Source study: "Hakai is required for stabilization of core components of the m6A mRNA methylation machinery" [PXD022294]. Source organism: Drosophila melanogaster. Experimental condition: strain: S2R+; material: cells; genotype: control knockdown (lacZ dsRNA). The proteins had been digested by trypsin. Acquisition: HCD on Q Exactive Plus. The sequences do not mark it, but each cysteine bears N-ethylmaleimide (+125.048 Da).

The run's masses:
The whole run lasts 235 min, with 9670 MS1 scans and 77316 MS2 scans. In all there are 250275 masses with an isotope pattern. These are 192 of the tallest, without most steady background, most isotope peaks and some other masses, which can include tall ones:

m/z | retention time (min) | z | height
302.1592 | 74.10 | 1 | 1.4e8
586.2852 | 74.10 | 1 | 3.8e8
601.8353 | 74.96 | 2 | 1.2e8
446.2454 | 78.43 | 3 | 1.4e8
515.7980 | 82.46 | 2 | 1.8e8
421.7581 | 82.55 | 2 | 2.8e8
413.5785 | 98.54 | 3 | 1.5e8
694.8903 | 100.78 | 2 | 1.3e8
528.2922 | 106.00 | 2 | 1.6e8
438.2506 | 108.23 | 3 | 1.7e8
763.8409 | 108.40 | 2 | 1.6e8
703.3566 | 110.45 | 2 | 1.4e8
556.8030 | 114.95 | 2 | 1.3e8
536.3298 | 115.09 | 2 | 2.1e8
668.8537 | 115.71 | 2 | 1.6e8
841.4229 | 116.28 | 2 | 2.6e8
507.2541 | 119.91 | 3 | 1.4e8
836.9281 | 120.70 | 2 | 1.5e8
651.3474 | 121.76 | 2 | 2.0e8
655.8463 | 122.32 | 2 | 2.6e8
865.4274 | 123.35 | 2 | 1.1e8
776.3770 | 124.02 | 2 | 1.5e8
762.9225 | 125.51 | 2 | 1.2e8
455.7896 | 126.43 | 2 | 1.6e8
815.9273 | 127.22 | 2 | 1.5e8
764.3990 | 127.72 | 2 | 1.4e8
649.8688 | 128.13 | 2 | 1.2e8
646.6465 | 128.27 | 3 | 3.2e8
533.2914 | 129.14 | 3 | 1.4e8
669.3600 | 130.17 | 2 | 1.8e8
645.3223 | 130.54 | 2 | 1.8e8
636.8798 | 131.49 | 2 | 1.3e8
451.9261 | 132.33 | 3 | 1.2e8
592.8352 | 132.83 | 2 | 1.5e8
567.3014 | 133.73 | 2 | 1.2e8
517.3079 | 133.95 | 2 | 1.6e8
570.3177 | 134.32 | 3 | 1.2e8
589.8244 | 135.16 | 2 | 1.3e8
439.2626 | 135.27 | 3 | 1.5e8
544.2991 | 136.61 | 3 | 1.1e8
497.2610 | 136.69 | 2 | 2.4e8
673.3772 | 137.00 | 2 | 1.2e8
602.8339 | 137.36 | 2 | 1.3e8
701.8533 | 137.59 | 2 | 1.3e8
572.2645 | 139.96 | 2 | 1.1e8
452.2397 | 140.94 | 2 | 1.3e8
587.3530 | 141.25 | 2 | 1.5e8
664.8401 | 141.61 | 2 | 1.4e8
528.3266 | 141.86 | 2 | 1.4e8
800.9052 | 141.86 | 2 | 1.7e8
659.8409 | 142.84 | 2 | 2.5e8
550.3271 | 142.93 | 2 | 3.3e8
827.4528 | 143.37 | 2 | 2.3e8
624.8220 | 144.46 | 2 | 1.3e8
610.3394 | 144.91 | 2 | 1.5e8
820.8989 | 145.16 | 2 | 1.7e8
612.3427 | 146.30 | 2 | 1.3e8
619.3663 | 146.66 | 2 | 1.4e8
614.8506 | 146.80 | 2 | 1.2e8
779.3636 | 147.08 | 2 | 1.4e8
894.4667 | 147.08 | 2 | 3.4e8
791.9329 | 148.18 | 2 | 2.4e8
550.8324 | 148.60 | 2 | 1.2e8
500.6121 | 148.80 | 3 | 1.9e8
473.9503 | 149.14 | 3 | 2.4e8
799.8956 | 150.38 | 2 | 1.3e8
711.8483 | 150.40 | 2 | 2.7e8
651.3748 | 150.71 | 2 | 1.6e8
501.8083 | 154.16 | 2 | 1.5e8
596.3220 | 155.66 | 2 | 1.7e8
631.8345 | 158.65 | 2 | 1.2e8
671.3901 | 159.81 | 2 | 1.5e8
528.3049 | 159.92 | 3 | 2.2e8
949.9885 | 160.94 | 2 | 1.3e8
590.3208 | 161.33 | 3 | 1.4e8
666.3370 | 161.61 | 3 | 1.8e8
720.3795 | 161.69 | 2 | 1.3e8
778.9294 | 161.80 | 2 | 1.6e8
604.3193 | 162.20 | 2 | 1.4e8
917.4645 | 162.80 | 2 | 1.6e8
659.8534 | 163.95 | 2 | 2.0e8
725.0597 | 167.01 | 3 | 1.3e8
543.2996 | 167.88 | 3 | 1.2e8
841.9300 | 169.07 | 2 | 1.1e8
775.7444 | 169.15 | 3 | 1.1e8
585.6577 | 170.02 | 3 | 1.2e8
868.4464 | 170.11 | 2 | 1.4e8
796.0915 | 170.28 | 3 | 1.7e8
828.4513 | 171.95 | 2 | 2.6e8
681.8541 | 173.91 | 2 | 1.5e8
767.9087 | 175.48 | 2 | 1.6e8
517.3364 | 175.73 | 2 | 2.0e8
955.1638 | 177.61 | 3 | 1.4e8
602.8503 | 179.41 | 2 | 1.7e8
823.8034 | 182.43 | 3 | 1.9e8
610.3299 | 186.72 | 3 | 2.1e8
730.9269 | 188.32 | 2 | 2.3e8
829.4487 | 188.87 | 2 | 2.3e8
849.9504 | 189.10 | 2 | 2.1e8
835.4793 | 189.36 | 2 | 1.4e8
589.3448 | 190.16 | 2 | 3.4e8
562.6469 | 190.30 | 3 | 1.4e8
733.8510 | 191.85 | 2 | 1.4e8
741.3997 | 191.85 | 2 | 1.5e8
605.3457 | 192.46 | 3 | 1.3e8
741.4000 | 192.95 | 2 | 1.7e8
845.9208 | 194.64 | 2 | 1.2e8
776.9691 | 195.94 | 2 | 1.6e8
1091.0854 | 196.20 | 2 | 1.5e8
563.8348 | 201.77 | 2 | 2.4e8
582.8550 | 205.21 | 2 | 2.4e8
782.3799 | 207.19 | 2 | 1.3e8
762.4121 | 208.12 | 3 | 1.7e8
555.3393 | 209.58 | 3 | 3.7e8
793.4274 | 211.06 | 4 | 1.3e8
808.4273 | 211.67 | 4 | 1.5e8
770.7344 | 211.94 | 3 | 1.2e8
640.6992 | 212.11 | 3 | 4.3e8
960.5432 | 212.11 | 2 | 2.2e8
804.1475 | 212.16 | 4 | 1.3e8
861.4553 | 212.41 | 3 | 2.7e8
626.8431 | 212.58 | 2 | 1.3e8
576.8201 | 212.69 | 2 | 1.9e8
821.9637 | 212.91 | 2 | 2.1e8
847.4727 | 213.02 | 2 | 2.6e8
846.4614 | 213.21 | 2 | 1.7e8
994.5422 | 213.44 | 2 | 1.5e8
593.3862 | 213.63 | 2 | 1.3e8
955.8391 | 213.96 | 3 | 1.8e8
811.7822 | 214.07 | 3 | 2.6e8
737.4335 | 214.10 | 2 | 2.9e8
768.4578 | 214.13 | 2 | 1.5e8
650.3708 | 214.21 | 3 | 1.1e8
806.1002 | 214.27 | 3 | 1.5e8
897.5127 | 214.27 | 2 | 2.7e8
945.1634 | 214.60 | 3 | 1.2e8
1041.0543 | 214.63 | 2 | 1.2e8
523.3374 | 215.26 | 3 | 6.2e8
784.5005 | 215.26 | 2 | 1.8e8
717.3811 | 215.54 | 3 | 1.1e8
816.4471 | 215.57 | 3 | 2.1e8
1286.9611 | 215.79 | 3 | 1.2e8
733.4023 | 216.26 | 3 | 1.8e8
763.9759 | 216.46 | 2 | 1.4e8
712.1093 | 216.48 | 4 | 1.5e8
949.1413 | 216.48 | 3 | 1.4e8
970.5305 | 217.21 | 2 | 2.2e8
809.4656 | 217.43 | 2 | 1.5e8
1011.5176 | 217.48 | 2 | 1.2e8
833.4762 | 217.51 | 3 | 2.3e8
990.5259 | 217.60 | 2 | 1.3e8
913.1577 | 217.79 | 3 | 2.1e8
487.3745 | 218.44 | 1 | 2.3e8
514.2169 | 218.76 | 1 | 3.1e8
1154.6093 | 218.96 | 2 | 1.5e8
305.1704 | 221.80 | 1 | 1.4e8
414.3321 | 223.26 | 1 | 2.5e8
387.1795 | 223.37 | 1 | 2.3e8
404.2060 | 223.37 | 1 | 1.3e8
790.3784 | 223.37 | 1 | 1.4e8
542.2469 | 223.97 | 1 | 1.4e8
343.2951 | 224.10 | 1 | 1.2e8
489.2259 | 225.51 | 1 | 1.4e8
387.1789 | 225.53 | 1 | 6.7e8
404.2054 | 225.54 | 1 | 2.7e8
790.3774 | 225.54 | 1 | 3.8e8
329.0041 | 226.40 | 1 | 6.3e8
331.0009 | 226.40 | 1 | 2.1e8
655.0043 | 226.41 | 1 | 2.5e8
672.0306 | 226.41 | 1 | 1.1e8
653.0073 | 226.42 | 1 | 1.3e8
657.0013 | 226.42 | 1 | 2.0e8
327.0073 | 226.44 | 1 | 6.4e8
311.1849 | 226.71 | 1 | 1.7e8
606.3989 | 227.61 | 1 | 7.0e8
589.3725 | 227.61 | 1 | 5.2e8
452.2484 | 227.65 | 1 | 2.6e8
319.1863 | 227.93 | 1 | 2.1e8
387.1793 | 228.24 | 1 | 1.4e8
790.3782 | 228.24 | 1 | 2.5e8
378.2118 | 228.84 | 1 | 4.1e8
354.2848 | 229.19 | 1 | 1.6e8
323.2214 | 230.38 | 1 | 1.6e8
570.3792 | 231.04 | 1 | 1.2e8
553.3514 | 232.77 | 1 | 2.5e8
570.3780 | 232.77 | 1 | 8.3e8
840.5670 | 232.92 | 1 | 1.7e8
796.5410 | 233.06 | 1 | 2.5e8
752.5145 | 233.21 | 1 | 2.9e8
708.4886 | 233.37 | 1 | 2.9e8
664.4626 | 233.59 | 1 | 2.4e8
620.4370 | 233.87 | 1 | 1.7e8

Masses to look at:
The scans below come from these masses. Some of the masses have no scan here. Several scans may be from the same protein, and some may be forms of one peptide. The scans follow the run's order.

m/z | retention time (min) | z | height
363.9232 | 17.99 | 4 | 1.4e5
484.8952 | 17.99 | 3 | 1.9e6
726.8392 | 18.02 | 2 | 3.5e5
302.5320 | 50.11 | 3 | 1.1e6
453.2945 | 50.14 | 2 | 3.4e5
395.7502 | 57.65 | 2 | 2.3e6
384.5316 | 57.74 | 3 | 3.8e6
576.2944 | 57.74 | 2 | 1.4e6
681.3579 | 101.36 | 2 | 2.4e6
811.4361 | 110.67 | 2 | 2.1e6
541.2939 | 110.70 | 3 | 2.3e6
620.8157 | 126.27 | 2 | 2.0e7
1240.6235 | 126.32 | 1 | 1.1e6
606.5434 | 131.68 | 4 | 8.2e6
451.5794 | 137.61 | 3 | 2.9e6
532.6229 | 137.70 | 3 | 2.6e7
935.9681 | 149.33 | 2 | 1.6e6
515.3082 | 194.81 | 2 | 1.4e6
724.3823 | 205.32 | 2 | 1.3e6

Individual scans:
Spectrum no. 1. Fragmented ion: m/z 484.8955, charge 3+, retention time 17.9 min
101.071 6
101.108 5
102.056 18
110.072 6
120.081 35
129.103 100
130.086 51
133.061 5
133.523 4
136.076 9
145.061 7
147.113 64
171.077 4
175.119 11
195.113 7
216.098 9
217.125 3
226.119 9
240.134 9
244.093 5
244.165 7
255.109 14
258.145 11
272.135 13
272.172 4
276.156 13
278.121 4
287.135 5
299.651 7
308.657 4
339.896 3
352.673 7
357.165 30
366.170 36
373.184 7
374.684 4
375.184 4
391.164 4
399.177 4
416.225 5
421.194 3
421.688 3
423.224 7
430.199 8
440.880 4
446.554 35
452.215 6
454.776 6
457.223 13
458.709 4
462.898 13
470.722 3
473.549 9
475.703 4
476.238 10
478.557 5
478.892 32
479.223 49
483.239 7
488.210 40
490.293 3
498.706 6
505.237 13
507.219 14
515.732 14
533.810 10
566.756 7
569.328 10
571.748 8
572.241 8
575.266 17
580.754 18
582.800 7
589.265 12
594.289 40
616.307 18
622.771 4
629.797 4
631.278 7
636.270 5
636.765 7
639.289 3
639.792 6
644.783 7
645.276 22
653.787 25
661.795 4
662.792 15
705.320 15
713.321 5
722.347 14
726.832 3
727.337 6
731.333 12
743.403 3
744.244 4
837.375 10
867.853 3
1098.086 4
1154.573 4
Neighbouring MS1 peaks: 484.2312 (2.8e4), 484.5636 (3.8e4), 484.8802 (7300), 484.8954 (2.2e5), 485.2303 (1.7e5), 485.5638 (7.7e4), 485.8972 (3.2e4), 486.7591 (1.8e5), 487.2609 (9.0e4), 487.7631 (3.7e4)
What it could be: {"DRTDKDQGNFEK": "very strong, 99%"}
Peak annotations: y1-H2O+ (129.103), y1+ (147.113), y1-NH3+ (130.086), prec-NH3+++ (479.223), b4+ (488.210), y5+ (594.289), b6++ (366.170), y11+++ (446.554), immonium F (120.081), prec-H2O+++ (478.892), b6-H2O++ (357.165), b11++ (653.787), b11-NH3++ (645.276), b5+ (616.307), b10-NH3++ (580.754), immonium E (102.056), y6-NH3+ (705.320), y6+ (722.347), b9++ (515.732), b2-NH3+ (255.109), b9-NH3++ (507.219), b2+ (272.135), y2+ (276.156), b10++ (589.265), b6+ (731.333), y2-H2O+ (258.145), y7+ (837.375), DQ-CO internal (216.098), b7++ (430.199), b5-H2O++ (299.651), b11-H2O++ (644.783), y3+ (423.224), y8++ (483.239), y6-H2O++ (352.673), b3+ (373.184), immonium Q (101.071), b6-H2O+ (713.321), immonium K (101.108), DQ internal (244.093), b5++ (308.657), b8++ (458.709), NFE internal (391.164), b7-H2O++ (421.194), b7-NH3++ (421.688)

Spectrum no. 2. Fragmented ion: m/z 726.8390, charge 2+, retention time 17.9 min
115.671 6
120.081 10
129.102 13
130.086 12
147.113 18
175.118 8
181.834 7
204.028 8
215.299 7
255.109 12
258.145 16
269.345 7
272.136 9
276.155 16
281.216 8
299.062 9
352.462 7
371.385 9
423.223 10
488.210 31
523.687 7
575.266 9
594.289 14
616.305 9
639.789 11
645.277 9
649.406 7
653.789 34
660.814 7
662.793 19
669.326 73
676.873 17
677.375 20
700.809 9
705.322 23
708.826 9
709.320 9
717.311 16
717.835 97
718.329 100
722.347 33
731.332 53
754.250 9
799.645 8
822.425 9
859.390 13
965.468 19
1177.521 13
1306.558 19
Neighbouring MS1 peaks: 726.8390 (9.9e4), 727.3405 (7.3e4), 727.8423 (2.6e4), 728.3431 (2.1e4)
Same neutral mass as scan 1, in a different charge state and at about the same time. The peaks in common include scan 1's b5+, b6+, b11++, y1+, y2+, y3+, y5+ and y6+.
What it could be: {"DRTDKDQGNFEK": "very strong, 99%"}
Peak annotations: prec-NH3++ (718.329), prec-H2O++ (717.835), y11++ (669.326), b6+ (731.332), b11++ (653.789), y6+ (722.347), b4+ (488.210), y6-NH3+ (705.322), y8+ (965.468), b11+ (1306.558), y1+ (147.113), y2+ (276.155), y2-H2O+ (258.145), y5+ (594.289), b10+ (1177.521), y1-H2O+ (129.102), b7+ (859.390), b2-NH3+ (255.109), y1-NH3+ (130.086), immonium F (120.081), y3+ (423.223), b2+ (272.136), b5+ (616.305), b11-NH3++ (645.277), y11-NH3++ (660.814)

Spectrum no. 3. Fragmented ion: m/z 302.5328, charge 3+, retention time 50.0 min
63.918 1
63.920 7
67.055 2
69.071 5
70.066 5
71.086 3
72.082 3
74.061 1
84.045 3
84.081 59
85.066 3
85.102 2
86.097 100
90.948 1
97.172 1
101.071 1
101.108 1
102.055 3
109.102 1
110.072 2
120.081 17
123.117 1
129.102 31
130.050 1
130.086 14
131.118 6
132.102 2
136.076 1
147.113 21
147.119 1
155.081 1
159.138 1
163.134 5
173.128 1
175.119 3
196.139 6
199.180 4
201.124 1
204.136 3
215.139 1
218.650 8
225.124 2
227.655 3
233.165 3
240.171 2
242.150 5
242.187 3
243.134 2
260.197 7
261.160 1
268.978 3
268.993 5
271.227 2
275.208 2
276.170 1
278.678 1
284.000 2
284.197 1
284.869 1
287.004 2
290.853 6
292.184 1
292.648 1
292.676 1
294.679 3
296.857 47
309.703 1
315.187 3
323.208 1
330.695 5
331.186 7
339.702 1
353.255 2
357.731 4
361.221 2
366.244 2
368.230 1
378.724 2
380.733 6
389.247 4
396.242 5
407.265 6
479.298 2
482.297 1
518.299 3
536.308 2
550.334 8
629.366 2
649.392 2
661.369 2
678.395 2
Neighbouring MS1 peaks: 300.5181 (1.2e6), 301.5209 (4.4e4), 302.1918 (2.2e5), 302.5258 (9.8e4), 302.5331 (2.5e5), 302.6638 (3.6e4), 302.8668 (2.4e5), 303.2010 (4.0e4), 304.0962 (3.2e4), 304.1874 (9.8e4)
What it could be: {"KKIEFLK": "very strong, 99%"}
Peak annotations: immonium L/I (86.097), immonium K-NH3 (84.081), prec-NH3+++ (296.857), b2++ (129.102), y1+ (147.113), immonium F (120.081), y1-NH3+ (130.086), y2+ (260.197), y3+ (407.265), y6-NH3++ (380.733), y6++ (389.247), immonium E-H2O (84.045), y3++ (204.136), b5-NH3++ (315.187), immonium E (102.055), FL-CO internal (233.165), y2-H2O+ (242.187), y4-H2O+ (518.299), b2-NH3+ (240.171), y5+ (649.392), IE-H2O internal (225.124), y4+ (536.308), b5-NH3+ (629.366), IE internal (243.134), b3-NH3+ (353.255), a1+ (101.108), b4-NH3+ (482.297), y1++ (74.061), IE-CO internal (215.139), FL internal (261.160)

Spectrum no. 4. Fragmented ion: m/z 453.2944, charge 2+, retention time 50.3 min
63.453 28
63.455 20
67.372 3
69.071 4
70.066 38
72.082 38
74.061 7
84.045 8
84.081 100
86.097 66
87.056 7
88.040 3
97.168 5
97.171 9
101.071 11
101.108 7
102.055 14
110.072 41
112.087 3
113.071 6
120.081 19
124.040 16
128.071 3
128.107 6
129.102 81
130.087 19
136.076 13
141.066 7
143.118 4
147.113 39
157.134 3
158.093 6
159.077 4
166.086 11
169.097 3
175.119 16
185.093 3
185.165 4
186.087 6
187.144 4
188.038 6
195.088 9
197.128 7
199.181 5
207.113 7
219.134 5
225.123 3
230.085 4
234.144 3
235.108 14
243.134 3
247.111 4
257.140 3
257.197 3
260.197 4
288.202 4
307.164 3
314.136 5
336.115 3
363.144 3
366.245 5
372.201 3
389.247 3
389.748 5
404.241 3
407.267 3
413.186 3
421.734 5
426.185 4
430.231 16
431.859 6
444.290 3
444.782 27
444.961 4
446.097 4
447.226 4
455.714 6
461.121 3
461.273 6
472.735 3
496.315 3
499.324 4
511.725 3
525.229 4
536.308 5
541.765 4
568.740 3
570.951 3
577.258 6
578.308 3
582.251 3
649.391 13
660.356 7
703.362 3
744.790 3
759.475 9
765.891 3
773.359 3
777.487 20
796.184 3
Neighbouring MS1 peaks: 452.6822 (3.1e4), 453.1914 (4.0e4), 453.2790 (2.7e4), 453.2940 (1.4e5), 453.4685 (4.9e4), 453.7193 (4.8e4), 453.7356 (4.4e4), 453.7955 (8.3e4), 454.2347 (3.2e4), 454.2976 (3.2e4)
Same neutral mass as scan 3, at another charge and at about the same time. Recurring here: that scan's y1+, y2+, y3+, y4+, y5+ and y6++.
What it could be: {"KKIEFLK": "very strong, 99%"}
Peak annotations: immonium K-NH3 (84.081), y1-H2O+ (129.102), immonium L/I (86.097), y1+ (147.113), prec-NH3++ (444.782), y6+ (777.487), immonium F (120.081), y1-NH3+ (130.087), immonium E (102.055), y5+ (649.391), b6+ (759.475), immonium E-H2O (84.045), a1+ (101.108), y4+ (536.308), y2+ (260.197), b4+ (499.324), b2+ (257.197), y6++ (389.247), prec-H2O++ (444.290), y3+ (407.267)

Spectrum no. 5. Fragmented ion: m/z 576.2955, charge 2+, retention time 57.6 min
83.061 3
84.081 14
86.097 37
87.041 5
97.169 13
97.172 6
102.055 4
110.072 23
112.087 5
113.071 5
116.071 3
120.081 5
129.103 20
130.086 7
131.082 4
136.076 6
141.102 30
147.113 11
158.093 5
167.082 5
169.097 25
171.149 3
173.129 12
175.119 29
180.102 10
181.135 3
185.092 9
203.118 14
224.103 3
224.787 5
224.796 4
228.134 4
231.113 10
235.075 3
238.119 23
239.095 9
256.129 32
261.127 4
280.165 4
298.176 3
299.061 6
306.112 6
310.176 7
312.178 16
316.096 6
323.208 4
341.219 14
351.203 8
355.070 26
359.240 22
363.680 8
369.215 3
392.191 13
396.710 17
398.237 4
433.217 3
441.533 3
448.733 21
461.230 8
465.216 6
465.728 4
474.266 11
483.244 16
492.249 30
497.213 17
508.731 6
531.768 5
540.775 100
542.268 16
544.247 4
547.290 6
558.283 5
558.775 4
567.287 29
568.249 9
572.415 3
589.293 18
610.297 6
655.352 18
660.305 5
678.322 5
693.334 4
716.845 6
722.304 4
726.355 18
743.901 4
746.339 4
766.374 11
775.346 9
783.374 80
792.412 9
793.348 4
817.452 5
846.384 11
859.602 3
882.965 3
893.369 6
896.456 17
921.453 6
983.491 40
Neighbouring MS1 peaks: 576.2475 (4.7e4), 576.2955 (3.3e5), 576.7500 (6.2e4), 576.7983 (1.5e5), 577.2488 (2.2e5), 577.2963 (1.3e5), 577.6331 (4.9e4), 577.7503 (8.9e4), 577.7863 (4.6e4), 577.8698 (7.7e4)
What it could be: {"APSIGHDDALR": "very strong, 99%"}
Peak annotations: y10++ (540.775), y7+ (783.374), y9+ (983.491), immonium L/I (86.097), b3+ (256.129), y9++ (492.249), a2+ (141.102), prec-H2O++ (567.287), y1+ (175.119), b2+ (169.097), immonium H (110.072), b3-H2O+ (238.119), y3+ (359.240), y8++ (448.733), y5+ (589.293), y6+ (726.355), y8+ (896.456), y9-H2O++ (483.244), a4+ (341.219), y7++ (392.191), y4+ (474.266), PS internal (185.092), y6++ (363.680), b4-H2O+ (351.203), PS-H2O internal (167.082), immonium R-NH3 (112.087), b7-H2O+ (660.305), b7+ (678.322), y1-NH3+ (158.093), y10-H2O++ (531.768), a3+ (228.134), b8+ (793.348), PSI-H2O internal (280.165), b4+ (369.215), PSI internal (298.176)

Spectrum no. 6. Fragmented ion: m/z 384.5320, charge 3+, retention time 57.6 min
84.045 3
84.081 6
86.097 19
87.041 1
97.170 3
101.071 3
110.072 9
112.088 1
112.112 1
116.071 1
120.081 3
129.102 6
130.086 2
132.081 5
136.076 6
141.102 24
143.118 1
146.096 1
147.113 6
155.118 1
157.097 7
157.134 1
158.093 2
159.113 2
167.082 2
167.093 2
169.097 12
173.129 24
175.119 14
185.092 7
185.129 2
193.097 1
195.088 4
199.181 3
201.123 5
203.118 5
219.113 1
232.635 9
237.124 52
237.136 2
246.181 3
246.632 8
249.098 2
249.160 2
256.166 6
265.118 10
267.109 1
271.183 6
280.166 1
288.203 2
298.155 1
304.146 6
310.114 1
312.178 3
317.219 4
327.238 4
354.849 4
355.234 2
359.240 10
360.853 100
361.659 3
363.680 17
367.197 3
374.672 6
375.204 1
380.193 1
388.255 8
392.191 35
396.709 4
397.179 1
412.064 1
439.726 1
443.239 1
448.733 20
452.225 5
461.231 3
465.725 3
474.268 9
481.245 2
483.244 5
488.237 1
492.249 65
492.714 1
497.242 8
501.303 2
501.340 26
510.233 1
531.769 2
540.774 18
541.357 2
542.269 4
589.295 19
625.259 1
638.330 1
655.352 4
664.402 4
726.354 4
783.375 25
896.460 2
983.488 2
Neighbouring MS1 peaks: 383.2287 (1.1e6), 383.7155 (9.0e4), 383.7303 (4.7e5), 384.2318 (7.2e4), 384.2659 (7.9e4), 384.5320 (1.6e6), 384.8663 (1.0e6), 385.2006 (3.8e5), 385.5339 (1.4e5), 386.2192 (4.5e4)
Same neutral mass as scan 5, at another charge and at about the same time. Shared peaks include that scan's y6++, y7+, y7++, y8+, y8++, y9+, y9++ and y10++.
What it could be: {"APSIGHDDALR": "very strong, 99%"}
Peak annotations: y10+++ (360.853), y9++ (492.249), y7++ (392.191), y7+ (783.375), a2+ (141.102), SI-CO internal (173.129), y8++ (448.733), y5+ (589.295), immonium L/I (86.097), y10++ (540.774), y6++ (363.680), y1+ (175.119), b2+ (169.097), y3+ (359.240), immonium H (110.072), y4+ (474.268), PS-CO internal (157.097), PS internal (185.092), SI internal (201.123), y9-H2O++ (483.244), y6+ (726.354), GH internal (195.088), GH-CO internal (167.093), y10-H2O++ (531.769), y9+ (983.488), y2+ (288.203), PS-H2O internal (167.082), y8+ (896.460), AL internal (185.129), y1-NH3+ (158.093), AL-CO internal (157.134), immonium R-NH3 (112.088), y8-H2O++ (439.726), GHD internal (310.114), b8++ (397.179)
Probably mixed in: TYIAAVK, 2+, precursor 383.23. Ions: y1+ (147.113), y2+ (246.181), b2+ (265.118), y3+ (317.219), y4+ (388.255), y5+ (501.340), y6+ (664.402)

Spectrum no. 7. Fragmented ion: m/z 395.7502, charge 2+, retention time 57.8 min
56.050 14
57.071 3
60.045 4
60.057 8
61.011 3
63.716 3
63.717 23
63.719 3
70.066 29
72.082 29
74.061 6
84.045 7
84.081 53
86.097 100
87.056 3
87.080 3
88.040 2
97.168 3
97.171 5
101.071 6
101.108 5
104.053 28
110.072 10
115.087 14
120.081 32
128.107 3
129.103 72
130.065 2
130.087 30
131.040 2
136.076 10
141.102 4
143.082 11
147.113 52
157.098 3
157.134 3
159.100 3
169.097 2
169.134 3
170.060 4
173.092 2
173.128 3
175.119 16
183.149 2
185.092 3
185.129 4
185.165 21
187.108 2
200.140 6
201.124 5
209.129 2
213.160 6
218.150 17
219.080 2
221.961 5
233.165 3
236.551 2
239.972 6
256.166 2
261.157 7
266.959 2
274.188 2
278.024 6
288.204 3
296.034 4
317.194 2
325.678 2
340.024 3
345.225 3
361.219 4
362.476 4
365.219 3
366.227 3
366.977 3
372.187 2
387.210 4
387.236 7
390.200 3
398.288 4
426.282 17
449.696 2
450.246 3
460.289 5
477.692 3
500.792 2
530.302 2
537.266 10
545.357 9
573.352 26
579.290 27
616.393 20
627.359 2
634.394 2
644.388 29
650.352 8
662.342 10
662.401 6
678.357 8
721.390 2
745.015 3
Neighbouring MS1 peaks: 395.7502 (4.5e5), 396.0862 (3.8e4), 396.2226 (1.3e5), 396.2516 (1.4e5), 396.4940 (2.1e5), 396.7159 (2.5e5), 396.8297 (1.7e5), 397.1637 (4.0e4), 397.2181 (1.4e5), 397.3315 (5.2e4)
What it could be: {"RLGVFAK": "moderate, 65%", "other": "very weak, 35%"}
Peak annotations: immonium L/I (86.097), y1-H2O+ (129.103), immonium K-NH3 (84.081), y1+ (147.113), immonium F (120.081), y1-NH3+ (130.087), b6+ (644.388), immonium V (72.082), b5+ (573.352), a6+ (616.393), y2+ (218.150), b4+ (426.282), a5+ (545.357), prec-NH3++ (387.236), y5++ (261.157), y2-H2O+ (200.140), y2-NH3+ (201.124), immonium K (101.108), a4+ (398.288), y3+ (365.219), y6+ (634.394), b6-NH3+ (627.359)
Probably mixed in: AALFENK, 2+, precursor 396.72. Ions: b2+ (143.082), b3+ (256.166), y3+ (390.200), y4+ (537.266), y5+ (650.352), y6+ (721.390)

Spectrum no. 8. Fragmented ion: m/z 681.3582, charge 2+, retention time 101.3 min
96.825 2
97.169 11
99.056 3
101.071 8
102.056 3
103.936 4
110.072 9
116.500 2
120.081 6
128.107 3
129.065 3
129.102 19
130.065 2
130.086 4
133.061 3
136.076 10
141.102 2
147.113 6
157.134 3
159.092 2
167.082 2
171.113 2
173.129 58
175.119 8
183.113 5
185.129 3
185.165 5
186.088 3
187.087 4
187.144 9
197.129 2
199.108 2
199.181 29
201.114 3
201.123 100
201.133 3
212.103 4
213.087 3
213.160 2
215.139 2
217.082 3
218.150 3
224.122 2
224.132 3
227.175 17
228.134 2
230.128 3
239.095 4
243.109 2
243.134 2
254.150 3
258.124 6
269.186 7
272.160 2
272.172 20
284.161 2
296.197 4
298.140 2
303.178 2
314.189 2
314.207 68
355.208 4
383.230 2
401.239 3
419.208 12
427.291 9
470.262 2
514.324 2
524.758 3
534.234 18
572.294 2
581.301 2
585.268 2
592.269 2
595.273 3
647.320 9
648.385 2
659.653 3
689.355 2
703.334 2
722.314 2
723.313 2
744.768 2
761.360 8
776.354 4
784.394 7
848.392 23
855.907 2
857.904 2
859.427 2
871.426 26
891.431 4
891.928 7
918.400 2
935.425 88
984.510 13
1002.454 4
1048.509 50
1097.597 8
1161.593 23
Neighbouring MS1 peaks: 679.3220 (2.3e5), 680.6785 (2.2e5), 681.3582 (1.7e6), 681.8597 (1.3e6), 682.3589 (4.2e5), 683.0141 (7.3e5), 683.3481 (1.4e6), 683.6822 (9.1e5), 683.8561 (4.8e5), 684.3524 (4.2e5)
What it could be: {"TVIISSNIDM[Oxidation]PR": "very strong, 99%"}
Peak annotations: b2+ (201.123), y8+ (935.425), b3+ (314.207), a2+ (173.129), y9+ (1048.509), II-CO internal (199.181), y8-CH4SO+ (871.426), y10+ (1161.593), y7+ (848.392), y2+ (272.172), y4+ (534.234), II internal (227.175), y9-CH4SO+ (984.510), y3+ (419.208), y5+ (647.320), b4+ (427.291), y1+ (175.119), y6+ (761.360), y10-CH4SO+ (1097.597), y7-CH4SO+ (784.394), b2-H2O+ (183.113), VI-CO internal (185.165), b3-H2O+ (296.197), y3-CH4SO+ (355.208), y9++ (524.758), IISS internal (401.239), VI internal (213.160), y10++ (581.301), b5+ (514.324), NI internal (228.134), y8-NH3+ (918.400), y10-H2O++ (572.294)

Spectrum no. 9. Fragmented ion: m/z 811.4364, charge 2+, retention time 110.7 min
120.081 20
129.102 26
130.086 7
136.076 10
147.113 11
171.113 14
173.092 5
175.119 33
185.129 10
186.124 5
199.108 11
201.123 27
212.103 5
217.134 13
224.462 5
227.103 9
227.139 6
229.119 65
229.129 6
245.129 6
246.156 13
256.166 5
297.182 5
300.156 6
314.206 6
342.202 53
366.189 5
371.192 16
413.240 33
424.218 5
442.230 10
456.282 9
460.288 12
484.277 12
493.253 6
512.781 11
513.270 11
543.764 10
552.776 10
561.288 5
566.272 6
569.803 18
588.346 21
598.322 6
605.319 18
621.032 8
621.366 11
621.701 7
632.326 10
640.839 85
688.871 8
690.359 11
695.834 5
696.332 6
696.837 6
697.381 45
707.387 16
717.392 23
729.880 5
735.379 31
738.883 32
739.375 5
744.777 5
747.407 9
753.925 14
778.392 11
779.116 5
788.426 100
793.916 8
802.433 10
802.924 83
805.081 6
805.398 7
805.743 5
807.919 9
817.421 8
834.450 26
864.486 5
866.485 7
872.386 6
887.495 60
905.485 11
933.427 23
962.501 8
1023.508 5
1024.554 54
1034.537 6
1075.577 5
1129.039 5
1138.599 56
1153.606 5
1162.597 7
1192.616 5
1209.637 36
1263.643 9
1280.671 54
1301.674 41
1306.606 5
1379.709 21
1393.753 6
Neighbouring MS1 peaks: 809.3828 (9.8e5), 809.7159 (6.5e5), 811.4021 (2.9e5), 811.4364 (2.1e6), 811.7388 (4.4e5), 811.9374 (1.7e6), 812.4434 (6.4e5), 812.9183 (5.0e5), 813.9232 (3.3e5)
What it could be: {"DLIAANHVAEQTIAR": "very strong, 99%"}
Peak annotations: y7+ (788.426), y12++ (640.839), prec-NH3++ (802.924), b2+ (229.119), y8+ (887.495), y10+ (1138.599), y9+ (1024.554), y12+ (1280.671), b3+ (342.202), y13++ (697.381), y11+ (1209.637), b4+ (413.240), y1+ (175.119), b7+ (735.379), a2+ (201.123), b8+ (834.450), y6+ (717.392), y5+ (588.346), y10++ (569.803), y11++ (605.319), a7+ (707.387), y14++ (753.925), VA internal (171.113), y2+ (246.156), y4+ (460.288), b5+ (484.277), y9++ (512.781), b9+ (905.485), prec-H2O++ (802.433), IA internal (185.129), b12++ (632.326), a5+ (456.282), b12+ (1263.643), b8-NH3+ (817.421), b11+ (1162.597), y13+ (1393.753), b10+ (1034.537), VAE internal (300.156), b6+ (598.322), a3+ (314.206), y2-NH3+ (229.129), y10-NH3++ (561.288), IAA internal (256.166), y11-NH3+ (1192.616)

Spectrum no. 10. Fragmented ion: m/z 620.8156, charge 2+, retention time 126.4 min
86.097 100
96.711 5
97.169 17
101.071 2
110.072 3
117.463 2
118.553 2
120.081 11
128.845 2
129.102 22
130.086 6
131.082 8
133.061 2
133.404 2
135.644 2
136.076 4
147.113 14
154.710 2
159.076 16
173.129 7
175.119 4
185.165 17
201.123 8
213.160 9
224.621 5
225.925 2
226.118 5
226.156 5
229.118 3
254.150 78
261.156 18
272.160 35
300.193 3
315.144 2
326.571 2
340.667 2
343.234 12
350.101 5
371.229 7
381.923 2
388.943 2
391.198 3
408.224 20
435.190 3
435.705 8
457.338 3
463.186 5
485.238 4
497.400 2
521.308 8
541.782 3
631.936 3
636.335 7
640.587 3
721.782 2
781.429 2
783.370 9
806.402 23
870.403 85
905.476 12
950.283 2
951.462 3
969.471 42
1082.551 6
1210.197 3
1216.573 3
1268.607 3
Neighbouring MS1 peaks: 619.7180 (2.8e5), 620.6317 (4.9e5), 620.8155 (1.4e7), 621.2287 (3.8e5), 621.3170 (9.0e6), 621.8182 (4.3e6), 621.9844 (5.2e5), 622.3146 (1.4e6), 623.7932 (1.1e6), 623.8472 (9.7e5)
What it could be: {"ASLVSM[Oxidation]DIFNK": "very strong, 99%"}
Peak annotations: immonium L/I (86.097), y7+ (870.403), b3-H2O+ (254.150), y8+ (969.471), b3+ (272.160), y7-CH4SO+ (806.402), y1-H2O+ (129.102), y3+ (408.224), y2+ (261.156), LV-CO internal (185.165), b2+ (159.076), y1+ (147.113), a4+ (343.234), y8-CH4SO+ (905.476), immonium F (120.081), y6+ (783.370), LV internal (213.160), SL internal (201.123), y4+ (521.308), y7++ (435.705), a2+ (131.082), b4+ (371.229), y5+ (636.335), SL-CO internal (173.129), y1-NH3+ (130.086), y9+ (1082.551), SM[Oxidation]DI internal (463.186), SM[Oxidation]D internal (350.101), y8++ (485.238), y3-NH3+ (391.198), SLV internal (300.193), y9++ (541.782), y8-H2O+ (951.462), DI internal (229.118)

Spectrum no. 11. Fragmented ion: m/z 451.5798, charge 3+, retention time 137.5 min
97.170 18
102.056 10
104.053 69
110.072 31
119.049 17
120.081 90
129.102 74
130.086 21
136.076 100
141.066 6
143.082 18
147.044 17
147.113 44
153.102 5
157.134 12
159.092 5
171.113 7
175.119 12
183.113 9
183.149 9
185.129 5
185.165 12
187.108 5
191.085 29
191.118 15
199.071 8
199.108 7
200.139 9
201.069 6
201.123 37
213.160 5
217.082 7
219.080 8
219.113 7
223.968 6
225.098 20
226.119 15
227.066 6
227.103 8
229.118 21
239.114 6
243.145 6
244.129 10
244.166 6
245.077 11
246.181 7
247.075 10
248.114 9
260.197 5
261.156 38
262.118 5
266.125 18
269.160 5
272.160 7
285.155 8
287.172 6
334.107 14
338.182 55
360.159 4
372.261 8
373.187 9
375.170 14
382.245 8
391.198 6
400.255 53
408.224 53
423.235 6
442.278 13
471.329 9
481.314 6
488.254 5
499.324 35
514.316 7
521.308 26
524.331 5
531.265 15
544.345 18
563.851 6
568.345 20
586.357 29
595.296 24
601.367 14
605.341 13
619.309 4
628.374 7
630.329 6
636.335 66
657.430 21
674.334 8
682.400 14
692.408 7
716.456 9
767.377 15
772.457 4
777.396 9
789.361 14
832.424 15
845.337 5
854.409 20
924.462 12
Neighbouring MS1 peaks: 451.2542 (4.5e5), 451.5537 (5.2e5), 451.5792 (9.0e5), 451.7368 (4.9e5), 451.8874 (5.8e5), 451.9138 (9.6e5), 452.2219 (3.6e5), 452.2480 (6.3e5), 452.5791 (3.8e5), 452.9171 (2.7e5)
Compared with scan 10, this peptide measures about 112.10 Da heavier. Recurring here: scan 10's y1+, y2+, y3+, y4+ and y5+.
What it could be: {"KASLVSMDIFNK": "very strong, 99%"}
Peak annotations: immonium F (120.081), y1-H2O+ (129.102), immonium M (104.053), y5+ (636.335), y3+ (408.224), b4+ (400.255), y1+ (147.113), y2+ (261.156), SL internal (201.123), b5+ (499.324), SM-CO internal (191.085), b6+ (586.357), y4+ (521.308), b11-NH3++ (595.296), y1-NH3+ (130.086), DI internal (229.118), y7+ (854.409), b6-H2O+ (568.345), b8+ (832.424), y6+ (767.377), SMD internal (334.107), LV-CO internal (185.165), y2-NH3+ (244.129), MD internal (247.075), a5+ (471.329), b2-NH3+ (183.113), b2+ (200.139), SM internal (219.080), b4-H2O+ (382.245), a4+ (372.261), ASL internal (272.160), b5-H2O+ (481.314), b3+ (287.172), y2-H2O+ (243.145), y3-NH3+ (391.198), SM-H2O internal (201.069), FN internal (262.118), LV internal (213.160), VS internal (187.108), b3-H2O+ (269.160), y5-NH3+ (619.309), MDI internal (360.159)

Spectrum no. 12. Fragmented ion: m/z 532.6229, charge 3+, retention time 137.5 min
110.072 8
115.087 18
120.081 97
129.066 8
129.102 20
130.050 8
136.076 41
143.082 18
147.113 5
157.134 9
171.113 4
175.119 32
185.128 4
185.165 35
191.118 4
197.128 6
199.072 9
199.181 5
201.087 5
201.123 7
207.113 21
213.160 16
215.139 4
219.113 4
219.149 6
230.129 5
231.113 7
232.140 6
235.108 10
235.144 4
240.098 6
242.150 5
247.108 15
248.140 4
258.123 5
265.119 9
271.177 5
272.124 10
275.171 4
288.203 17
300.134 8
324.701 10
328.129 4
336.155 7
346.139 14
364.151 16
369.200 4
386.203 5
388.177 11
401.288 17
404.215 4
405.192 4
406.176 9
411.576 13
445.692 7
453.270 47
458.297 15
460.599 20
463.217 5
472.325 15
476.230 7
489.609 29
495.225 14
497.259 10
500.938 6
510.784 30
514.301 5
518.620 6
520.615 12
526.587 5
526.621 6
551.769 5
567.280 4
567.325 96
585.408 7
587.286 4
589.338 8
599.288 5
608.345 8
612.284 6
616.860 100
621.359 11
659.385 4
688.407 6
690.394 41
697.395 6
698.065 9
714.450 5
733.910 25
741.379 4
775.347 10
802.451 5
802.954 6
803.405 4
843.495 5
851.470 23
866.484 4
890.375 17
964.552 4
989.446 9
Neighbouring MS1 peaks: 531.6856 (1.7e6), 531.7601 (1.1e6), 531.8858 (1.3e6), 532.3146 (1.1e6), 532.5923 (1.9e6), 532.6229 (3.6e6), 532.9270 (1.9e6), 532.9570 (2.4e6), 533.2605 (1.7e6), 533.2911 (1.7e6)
What it could be: {"[Acetyl]-SSFVLDKEAFVRR": "very strong, 99%"}
Peak annotations: y10++ (616.860), immonium F (120.081), y9++ (567.325), y7++ (453.270), y11++ (690.394), y1+ (175.119), y8++ (510.784), y12+++ (489.609), y12++ (733.910), SF-CO internal (207.113), y11+++ (460.599), b3+ (364.151), b3-H2O+ (346.139), y10+++ (411.576), SF internal (235.108), y5++ (324.701), b2-H2O+ (199.072), y10-NH3++ (608.345), b1+ (130.050), a3+ (336.155), prec-H2O+++ (526.621), EA internal (201.087), b4+ (463.217), AF internal (219.113), AF-CO internal (191.118)
Probably mixed in: VLYVMPLTK, 2+, precursor 532.31. Ions: y1+ (147.113), b2+ (213.160), y4+ (458.297), y5+ (589.338), y6+ (688.407), y7+ (851.470), y8+ (964.552)

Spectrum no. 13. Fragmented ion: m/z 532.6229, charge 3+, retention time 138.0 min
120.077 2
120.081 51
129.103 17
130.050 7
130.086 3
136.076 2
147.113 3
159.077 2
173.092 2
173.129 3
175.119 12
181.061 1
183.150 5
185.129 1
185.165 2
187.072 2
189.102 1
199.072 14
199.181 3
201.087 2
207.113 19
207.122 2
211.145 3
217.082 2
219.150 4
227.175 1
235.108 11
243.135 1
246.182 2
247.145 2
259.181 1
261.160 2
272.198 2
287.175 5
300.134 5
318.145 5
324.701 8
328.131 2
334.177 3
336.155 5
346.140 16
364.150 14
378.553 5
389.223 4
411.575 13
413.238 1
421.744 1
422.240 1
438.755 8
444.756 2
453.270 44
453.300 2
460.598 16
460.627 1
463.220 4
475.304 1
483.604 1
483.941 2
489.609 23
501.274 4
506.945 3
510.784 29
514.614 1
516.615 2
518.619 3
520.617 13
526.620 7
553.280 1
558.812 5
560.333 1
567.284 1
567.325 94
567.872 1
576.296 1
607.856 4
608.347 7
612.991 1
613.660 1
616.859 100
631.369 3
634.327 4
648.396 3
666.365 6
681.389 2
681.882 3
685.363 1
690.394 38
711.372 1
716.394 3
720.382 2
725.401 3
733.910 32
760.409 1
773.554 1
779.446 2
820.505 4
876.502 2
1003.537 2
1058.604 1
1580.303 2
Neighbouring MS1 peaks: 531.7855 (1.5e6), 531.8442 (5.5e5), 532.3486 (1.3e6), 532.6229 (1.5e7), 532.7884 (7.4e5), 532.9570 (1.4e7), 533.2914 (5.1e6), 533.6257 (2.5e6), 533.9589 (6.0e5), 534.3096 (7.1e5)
Same precursor as scan 12 and at about the same time. The peaks in common include scan 12's y8++, y9++, y10++, y10+++, y11++, y11+++, y12++ and y12+++.
What it could be: {"[Acetyl]-SSFVLDKEAFVRR": "very strong, 99%"}
Peak annotations: y10++ (616.859), y9++ (567.325), immonium F (120.081), y7++ (453.270), y11++ (690.394), y12++ (733.910), y8++ (510.784), y12+++ (489.609), SF-CO internal (207.113), b3-H2O+ (346.140), y11+++ (460.598), b2-H2O+ (199.072), b3+ (364.150), y10+++ (411.575), y1+ (175.119), SF internal (235.108), y5++ (324.701), b1+ (130.050), prec-H2O+++ (526.620), y10-NH3++ (608.347), a3+ (336.155), y9-NH3++ (558.812), b4+ (463.220), FV-CO internal (219.150), y6++ (389.223), y10-H2O++ (607.856), y12-NH3++ (725.401), y5+ (648.396), y11-NH3++ (681.882), y5-NH3+ (631.369), SFV internal (334.177), y7-NH3++ (444.756), EA-CO internal (173.092), y8-NH3+ (1003.537), y11-H2O++ (681.389), FV internal (247.145), b2+ (217.082), EA internal (201.087), y6-NH3+ (760.409), y4-NH3+ (560.333), b12++ (711.372)

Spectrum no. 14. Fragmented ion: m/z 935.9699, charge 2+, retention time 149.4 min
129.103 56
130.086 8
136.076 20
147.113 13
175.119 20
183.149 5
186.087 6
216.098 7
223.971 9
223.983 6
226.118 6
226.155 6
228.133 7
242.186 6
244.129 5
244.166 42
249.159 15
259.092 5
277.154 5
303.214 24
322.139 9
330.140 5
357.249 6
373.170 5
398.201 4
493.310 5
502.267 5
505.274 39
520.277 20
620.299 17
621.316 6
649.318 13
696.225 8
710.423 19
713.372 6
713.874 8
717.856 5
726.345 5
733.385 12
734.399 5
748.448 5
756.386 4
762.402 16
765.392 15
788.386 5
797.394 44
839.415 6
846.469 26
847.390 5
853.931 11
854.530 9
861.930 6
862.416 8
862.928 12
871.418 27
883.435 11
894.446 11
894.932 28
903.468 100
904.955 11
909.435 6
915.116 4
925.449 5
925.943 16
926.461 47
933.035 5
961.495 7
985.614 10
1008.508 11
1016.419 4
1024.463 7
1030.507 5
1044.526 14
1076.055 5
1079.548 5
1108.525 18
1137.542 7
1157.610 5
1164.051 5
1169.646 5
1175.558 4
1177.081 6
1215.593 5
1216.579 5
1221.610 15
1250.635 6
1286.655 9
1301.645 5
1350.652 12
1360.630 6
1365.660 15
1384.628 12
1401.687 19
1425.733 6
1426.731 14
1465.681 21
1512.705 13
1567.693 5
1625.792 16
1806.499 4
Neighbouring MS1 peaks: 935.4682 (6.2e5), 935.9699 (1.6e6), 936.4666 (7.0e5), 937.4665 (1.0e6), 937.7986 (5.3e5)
What it could be: {"YLKDEIM[Oxidation]DIIDSDRK via the M+1 peak": "very strong, 99%"}
Peak annotations: prec-CH4SO++ (903.468), y1-H2O+ (129.103), prec-H2O++ (926.461), y13++ (797.394), y4+ (505.274), y7+ (846.469), y2+ (303.214), y12+ (1465.681), immonium Y (136.076), b4+ (520.277), y12-CH4SO+ (1401.687), y9+ (1108.525), y5+ (620.299), b6+ (762.402), y13-CH4SO++ (765.392), b11+ (1365.660), a2+ (249.159), y10+ (1221.610), y9-CH4SO+ (1044.526), b5+ (649.318), y1+ (147.113), y6+ (733.385), y11+ (1350.652), y14++ (853.931), y11-CH4SO+ (1286.655), y1-NH3+ (130.086), b14++ (862.416), y8+ (961.495), b9+ (1137.542), b8+ (1024.463), b7+ (909.435), b10+ (1250.635), b2+ (277.154), b12-H2O++ (717.856), KDE internal (373.170), y10-CH4SO+ (1157.610), b13+ (1567.693), b4-H2O+ (502.267), y13-H2O++ (788.386)

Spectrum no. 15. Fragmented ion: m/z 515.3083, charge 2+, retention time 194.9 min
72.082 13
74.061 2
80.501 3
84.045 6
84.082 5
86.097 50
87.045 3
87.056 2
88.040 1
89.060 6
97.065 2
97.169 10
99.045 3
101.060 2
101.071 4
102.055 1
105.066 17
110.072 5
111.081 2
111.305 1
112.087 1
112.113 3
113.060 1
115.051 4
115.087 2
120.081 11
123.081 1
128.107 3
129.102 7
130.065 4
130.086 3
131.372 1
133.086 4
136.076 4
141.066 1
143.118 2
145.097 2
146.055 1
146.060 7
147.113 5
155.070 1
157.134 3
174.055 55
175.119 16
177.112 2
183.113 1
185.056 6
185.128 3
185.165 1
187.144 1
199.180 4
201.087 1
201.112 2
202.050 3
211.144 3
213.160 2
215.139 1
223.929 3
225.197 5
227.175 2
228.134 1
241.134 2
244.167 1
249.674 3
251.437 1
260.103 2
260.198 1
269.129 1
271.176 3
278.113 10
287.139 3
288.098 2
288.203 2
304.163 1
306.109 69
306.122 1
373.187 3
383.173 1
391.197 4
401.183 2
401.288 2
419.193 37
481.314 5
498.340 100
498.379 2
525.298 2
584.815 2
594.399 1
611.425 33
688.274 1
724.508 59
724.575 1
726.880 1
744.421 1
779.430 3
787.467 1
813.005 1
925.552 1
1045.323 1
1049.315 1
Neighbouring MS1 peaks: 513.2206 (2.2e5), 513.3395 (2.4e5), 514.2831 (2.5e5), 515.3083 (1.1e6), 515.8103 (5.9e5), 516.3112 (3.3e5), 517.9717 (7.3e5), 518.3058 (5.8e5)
What it could be: {"MRMIPIIR": "weak, 40%", "other": "weak, 60%"}
Peak annotations: y4+ (498.340), immonium L/I (86.097), b3+ (419.193), y5+ (611.425), y1+ (175.119), y4-NH3+ (481.314), a3+ (391.197), y4++ (249.674), y2-NH3+ (271.176), y2+ (288.203), y3+ (401.288), b3-H2O+ (401.183), y5-NH3+ (594.399), immonium R-NH3 (112.087)

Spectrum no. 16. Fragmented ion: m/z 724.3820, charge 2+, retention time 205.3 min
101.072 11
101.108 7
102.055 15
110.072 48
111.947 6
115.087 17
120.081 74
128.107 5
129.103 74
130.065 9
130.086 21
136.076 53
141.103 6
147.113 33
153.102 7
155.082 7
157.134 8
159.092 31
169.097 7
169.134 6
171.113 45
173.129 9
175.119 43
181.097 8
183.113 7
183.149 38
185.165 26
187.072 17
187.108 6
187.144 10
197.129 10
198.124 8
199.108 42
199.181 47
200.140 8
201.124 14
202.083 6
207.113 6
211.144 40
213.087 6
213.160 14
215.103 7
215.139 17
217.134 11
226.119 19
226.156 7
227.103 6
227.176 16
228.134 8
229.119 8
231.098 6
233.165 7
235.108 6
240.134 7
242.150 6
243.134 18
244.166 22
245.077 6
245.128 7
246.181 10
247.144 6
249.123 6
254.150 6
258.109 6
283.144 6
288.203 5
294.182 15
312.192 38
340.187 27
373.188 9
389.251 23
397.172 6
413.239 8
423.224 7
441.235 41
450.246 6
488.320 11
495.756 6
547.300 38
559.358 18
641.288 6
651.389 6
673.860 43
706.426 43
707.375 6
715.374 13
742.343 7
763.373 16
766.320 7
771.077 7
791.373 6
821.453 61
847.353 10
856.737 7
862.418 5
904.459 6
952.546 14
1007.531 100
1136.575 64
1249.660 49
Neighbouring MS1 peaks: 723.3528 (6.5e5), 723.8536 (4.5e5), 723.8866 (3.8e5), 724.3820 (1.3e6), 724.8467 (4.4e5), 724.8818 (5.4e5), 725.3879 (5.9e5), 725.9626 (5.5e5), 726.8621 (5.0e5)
What it could be: {"TPLEWDFAVTLR": "very strong, 99%"}
Peak annotations: y8+ (1007.531), immonium F (120.081), y9+ (1136.575), y7+ (821.453), y10+ (1249.660), a2+ (171.113), y11++ (673.860), y1+ (175.119), y6+ (706.426), b2+ (199.108), b4+ (441.235), PL internal (211.144), b3+ (312.192), PL-CO internal (183.149), immonium W (159.092), PLE internal (340.187), y3+ (389.251), LE internal (243.134), y5+ (559.358), TL internal (215.139), b3-H2O+ (294.182), immonium E (102.055), VT internal (201.124), prec-H2O++ (715.374), y4+ (488.320), TL-H2O internal (197.129), TL-CO internal (187.144), VT-CO internal (173.129), b2-H2O+ (181.097), a4+ (413.239), VT-H2O internal (183.113), b4-H2O+ (423.224), b6+ (742.343), y8-NH3++ (495.756), y2+ (288.203)

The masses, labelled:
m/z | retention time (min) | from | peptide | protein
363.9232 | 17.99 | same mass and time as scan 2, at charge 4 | DRTDKDQGNFEK | dre4
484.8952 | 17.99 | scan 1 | DRTDKDQGNFEK | dre4
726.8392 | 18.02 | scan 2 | DRTDKDQGNFEK | dre4
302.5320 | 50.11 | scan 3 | KKIEFLK | dre4
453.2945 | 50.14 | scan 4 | KKIEFLK | dre4
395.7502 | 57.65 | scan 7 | RLGVFAK (uncertain) | dre4 (or a close relative), if the peptide is right
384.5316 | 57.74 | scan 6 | APSIGHDDALR | dre4
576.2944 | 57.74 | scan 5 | APSIGHDDALR | dre4
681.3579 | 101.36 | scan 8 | TVIISSNIDM[Oxidation]PR | cue
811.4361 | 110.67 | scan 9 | DLIAANHVAEQTIAR | cue
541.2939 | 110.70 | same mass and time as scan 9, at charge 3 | DLIAANHVAEQTIAR | cue
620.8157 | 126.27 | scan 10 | ASLVSM[Oxidation]DIFNK | dre4
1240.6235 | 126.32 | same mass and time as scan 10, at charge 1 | ASLVSM[Oxidation]DIFNK | dre4
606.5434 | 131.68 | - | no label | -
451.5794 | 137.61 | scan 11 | KASLVSMDIFNK | dre4
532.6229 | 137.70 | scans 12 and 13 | [Acetyl]-SSFVLDKEAFVRR | dre4
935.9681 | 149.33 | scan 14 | YLKDEIM[Oxidation]DIIDSDRK via the M+1 peak | dre4
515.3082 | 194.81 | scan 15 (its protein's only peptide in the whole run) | MRMIPIIR (only a guess) | pasha, if the peptide is right (rests on one peptide)
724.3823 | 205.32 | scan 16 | TPLEWDFAVTLR | cue

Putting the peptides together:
- Scans 1, 2, 3, 4, 5, 6, 10, 11, 12, 13 and 14: 7 peptides of FACT complex subunit spt16 (dre4, Q8IRG6). These scans cover residues 2-14, 24-34, 85-91, 110-121 and 186-212 of its 1083 residues. Scan 7 may belong here too.
- Scans 8, 9 and 16: 3 peptides of Protein cueball (cue, Q95RU0). These scans cover residues 27-38, 91-105 and 192-203 of its 644 residues.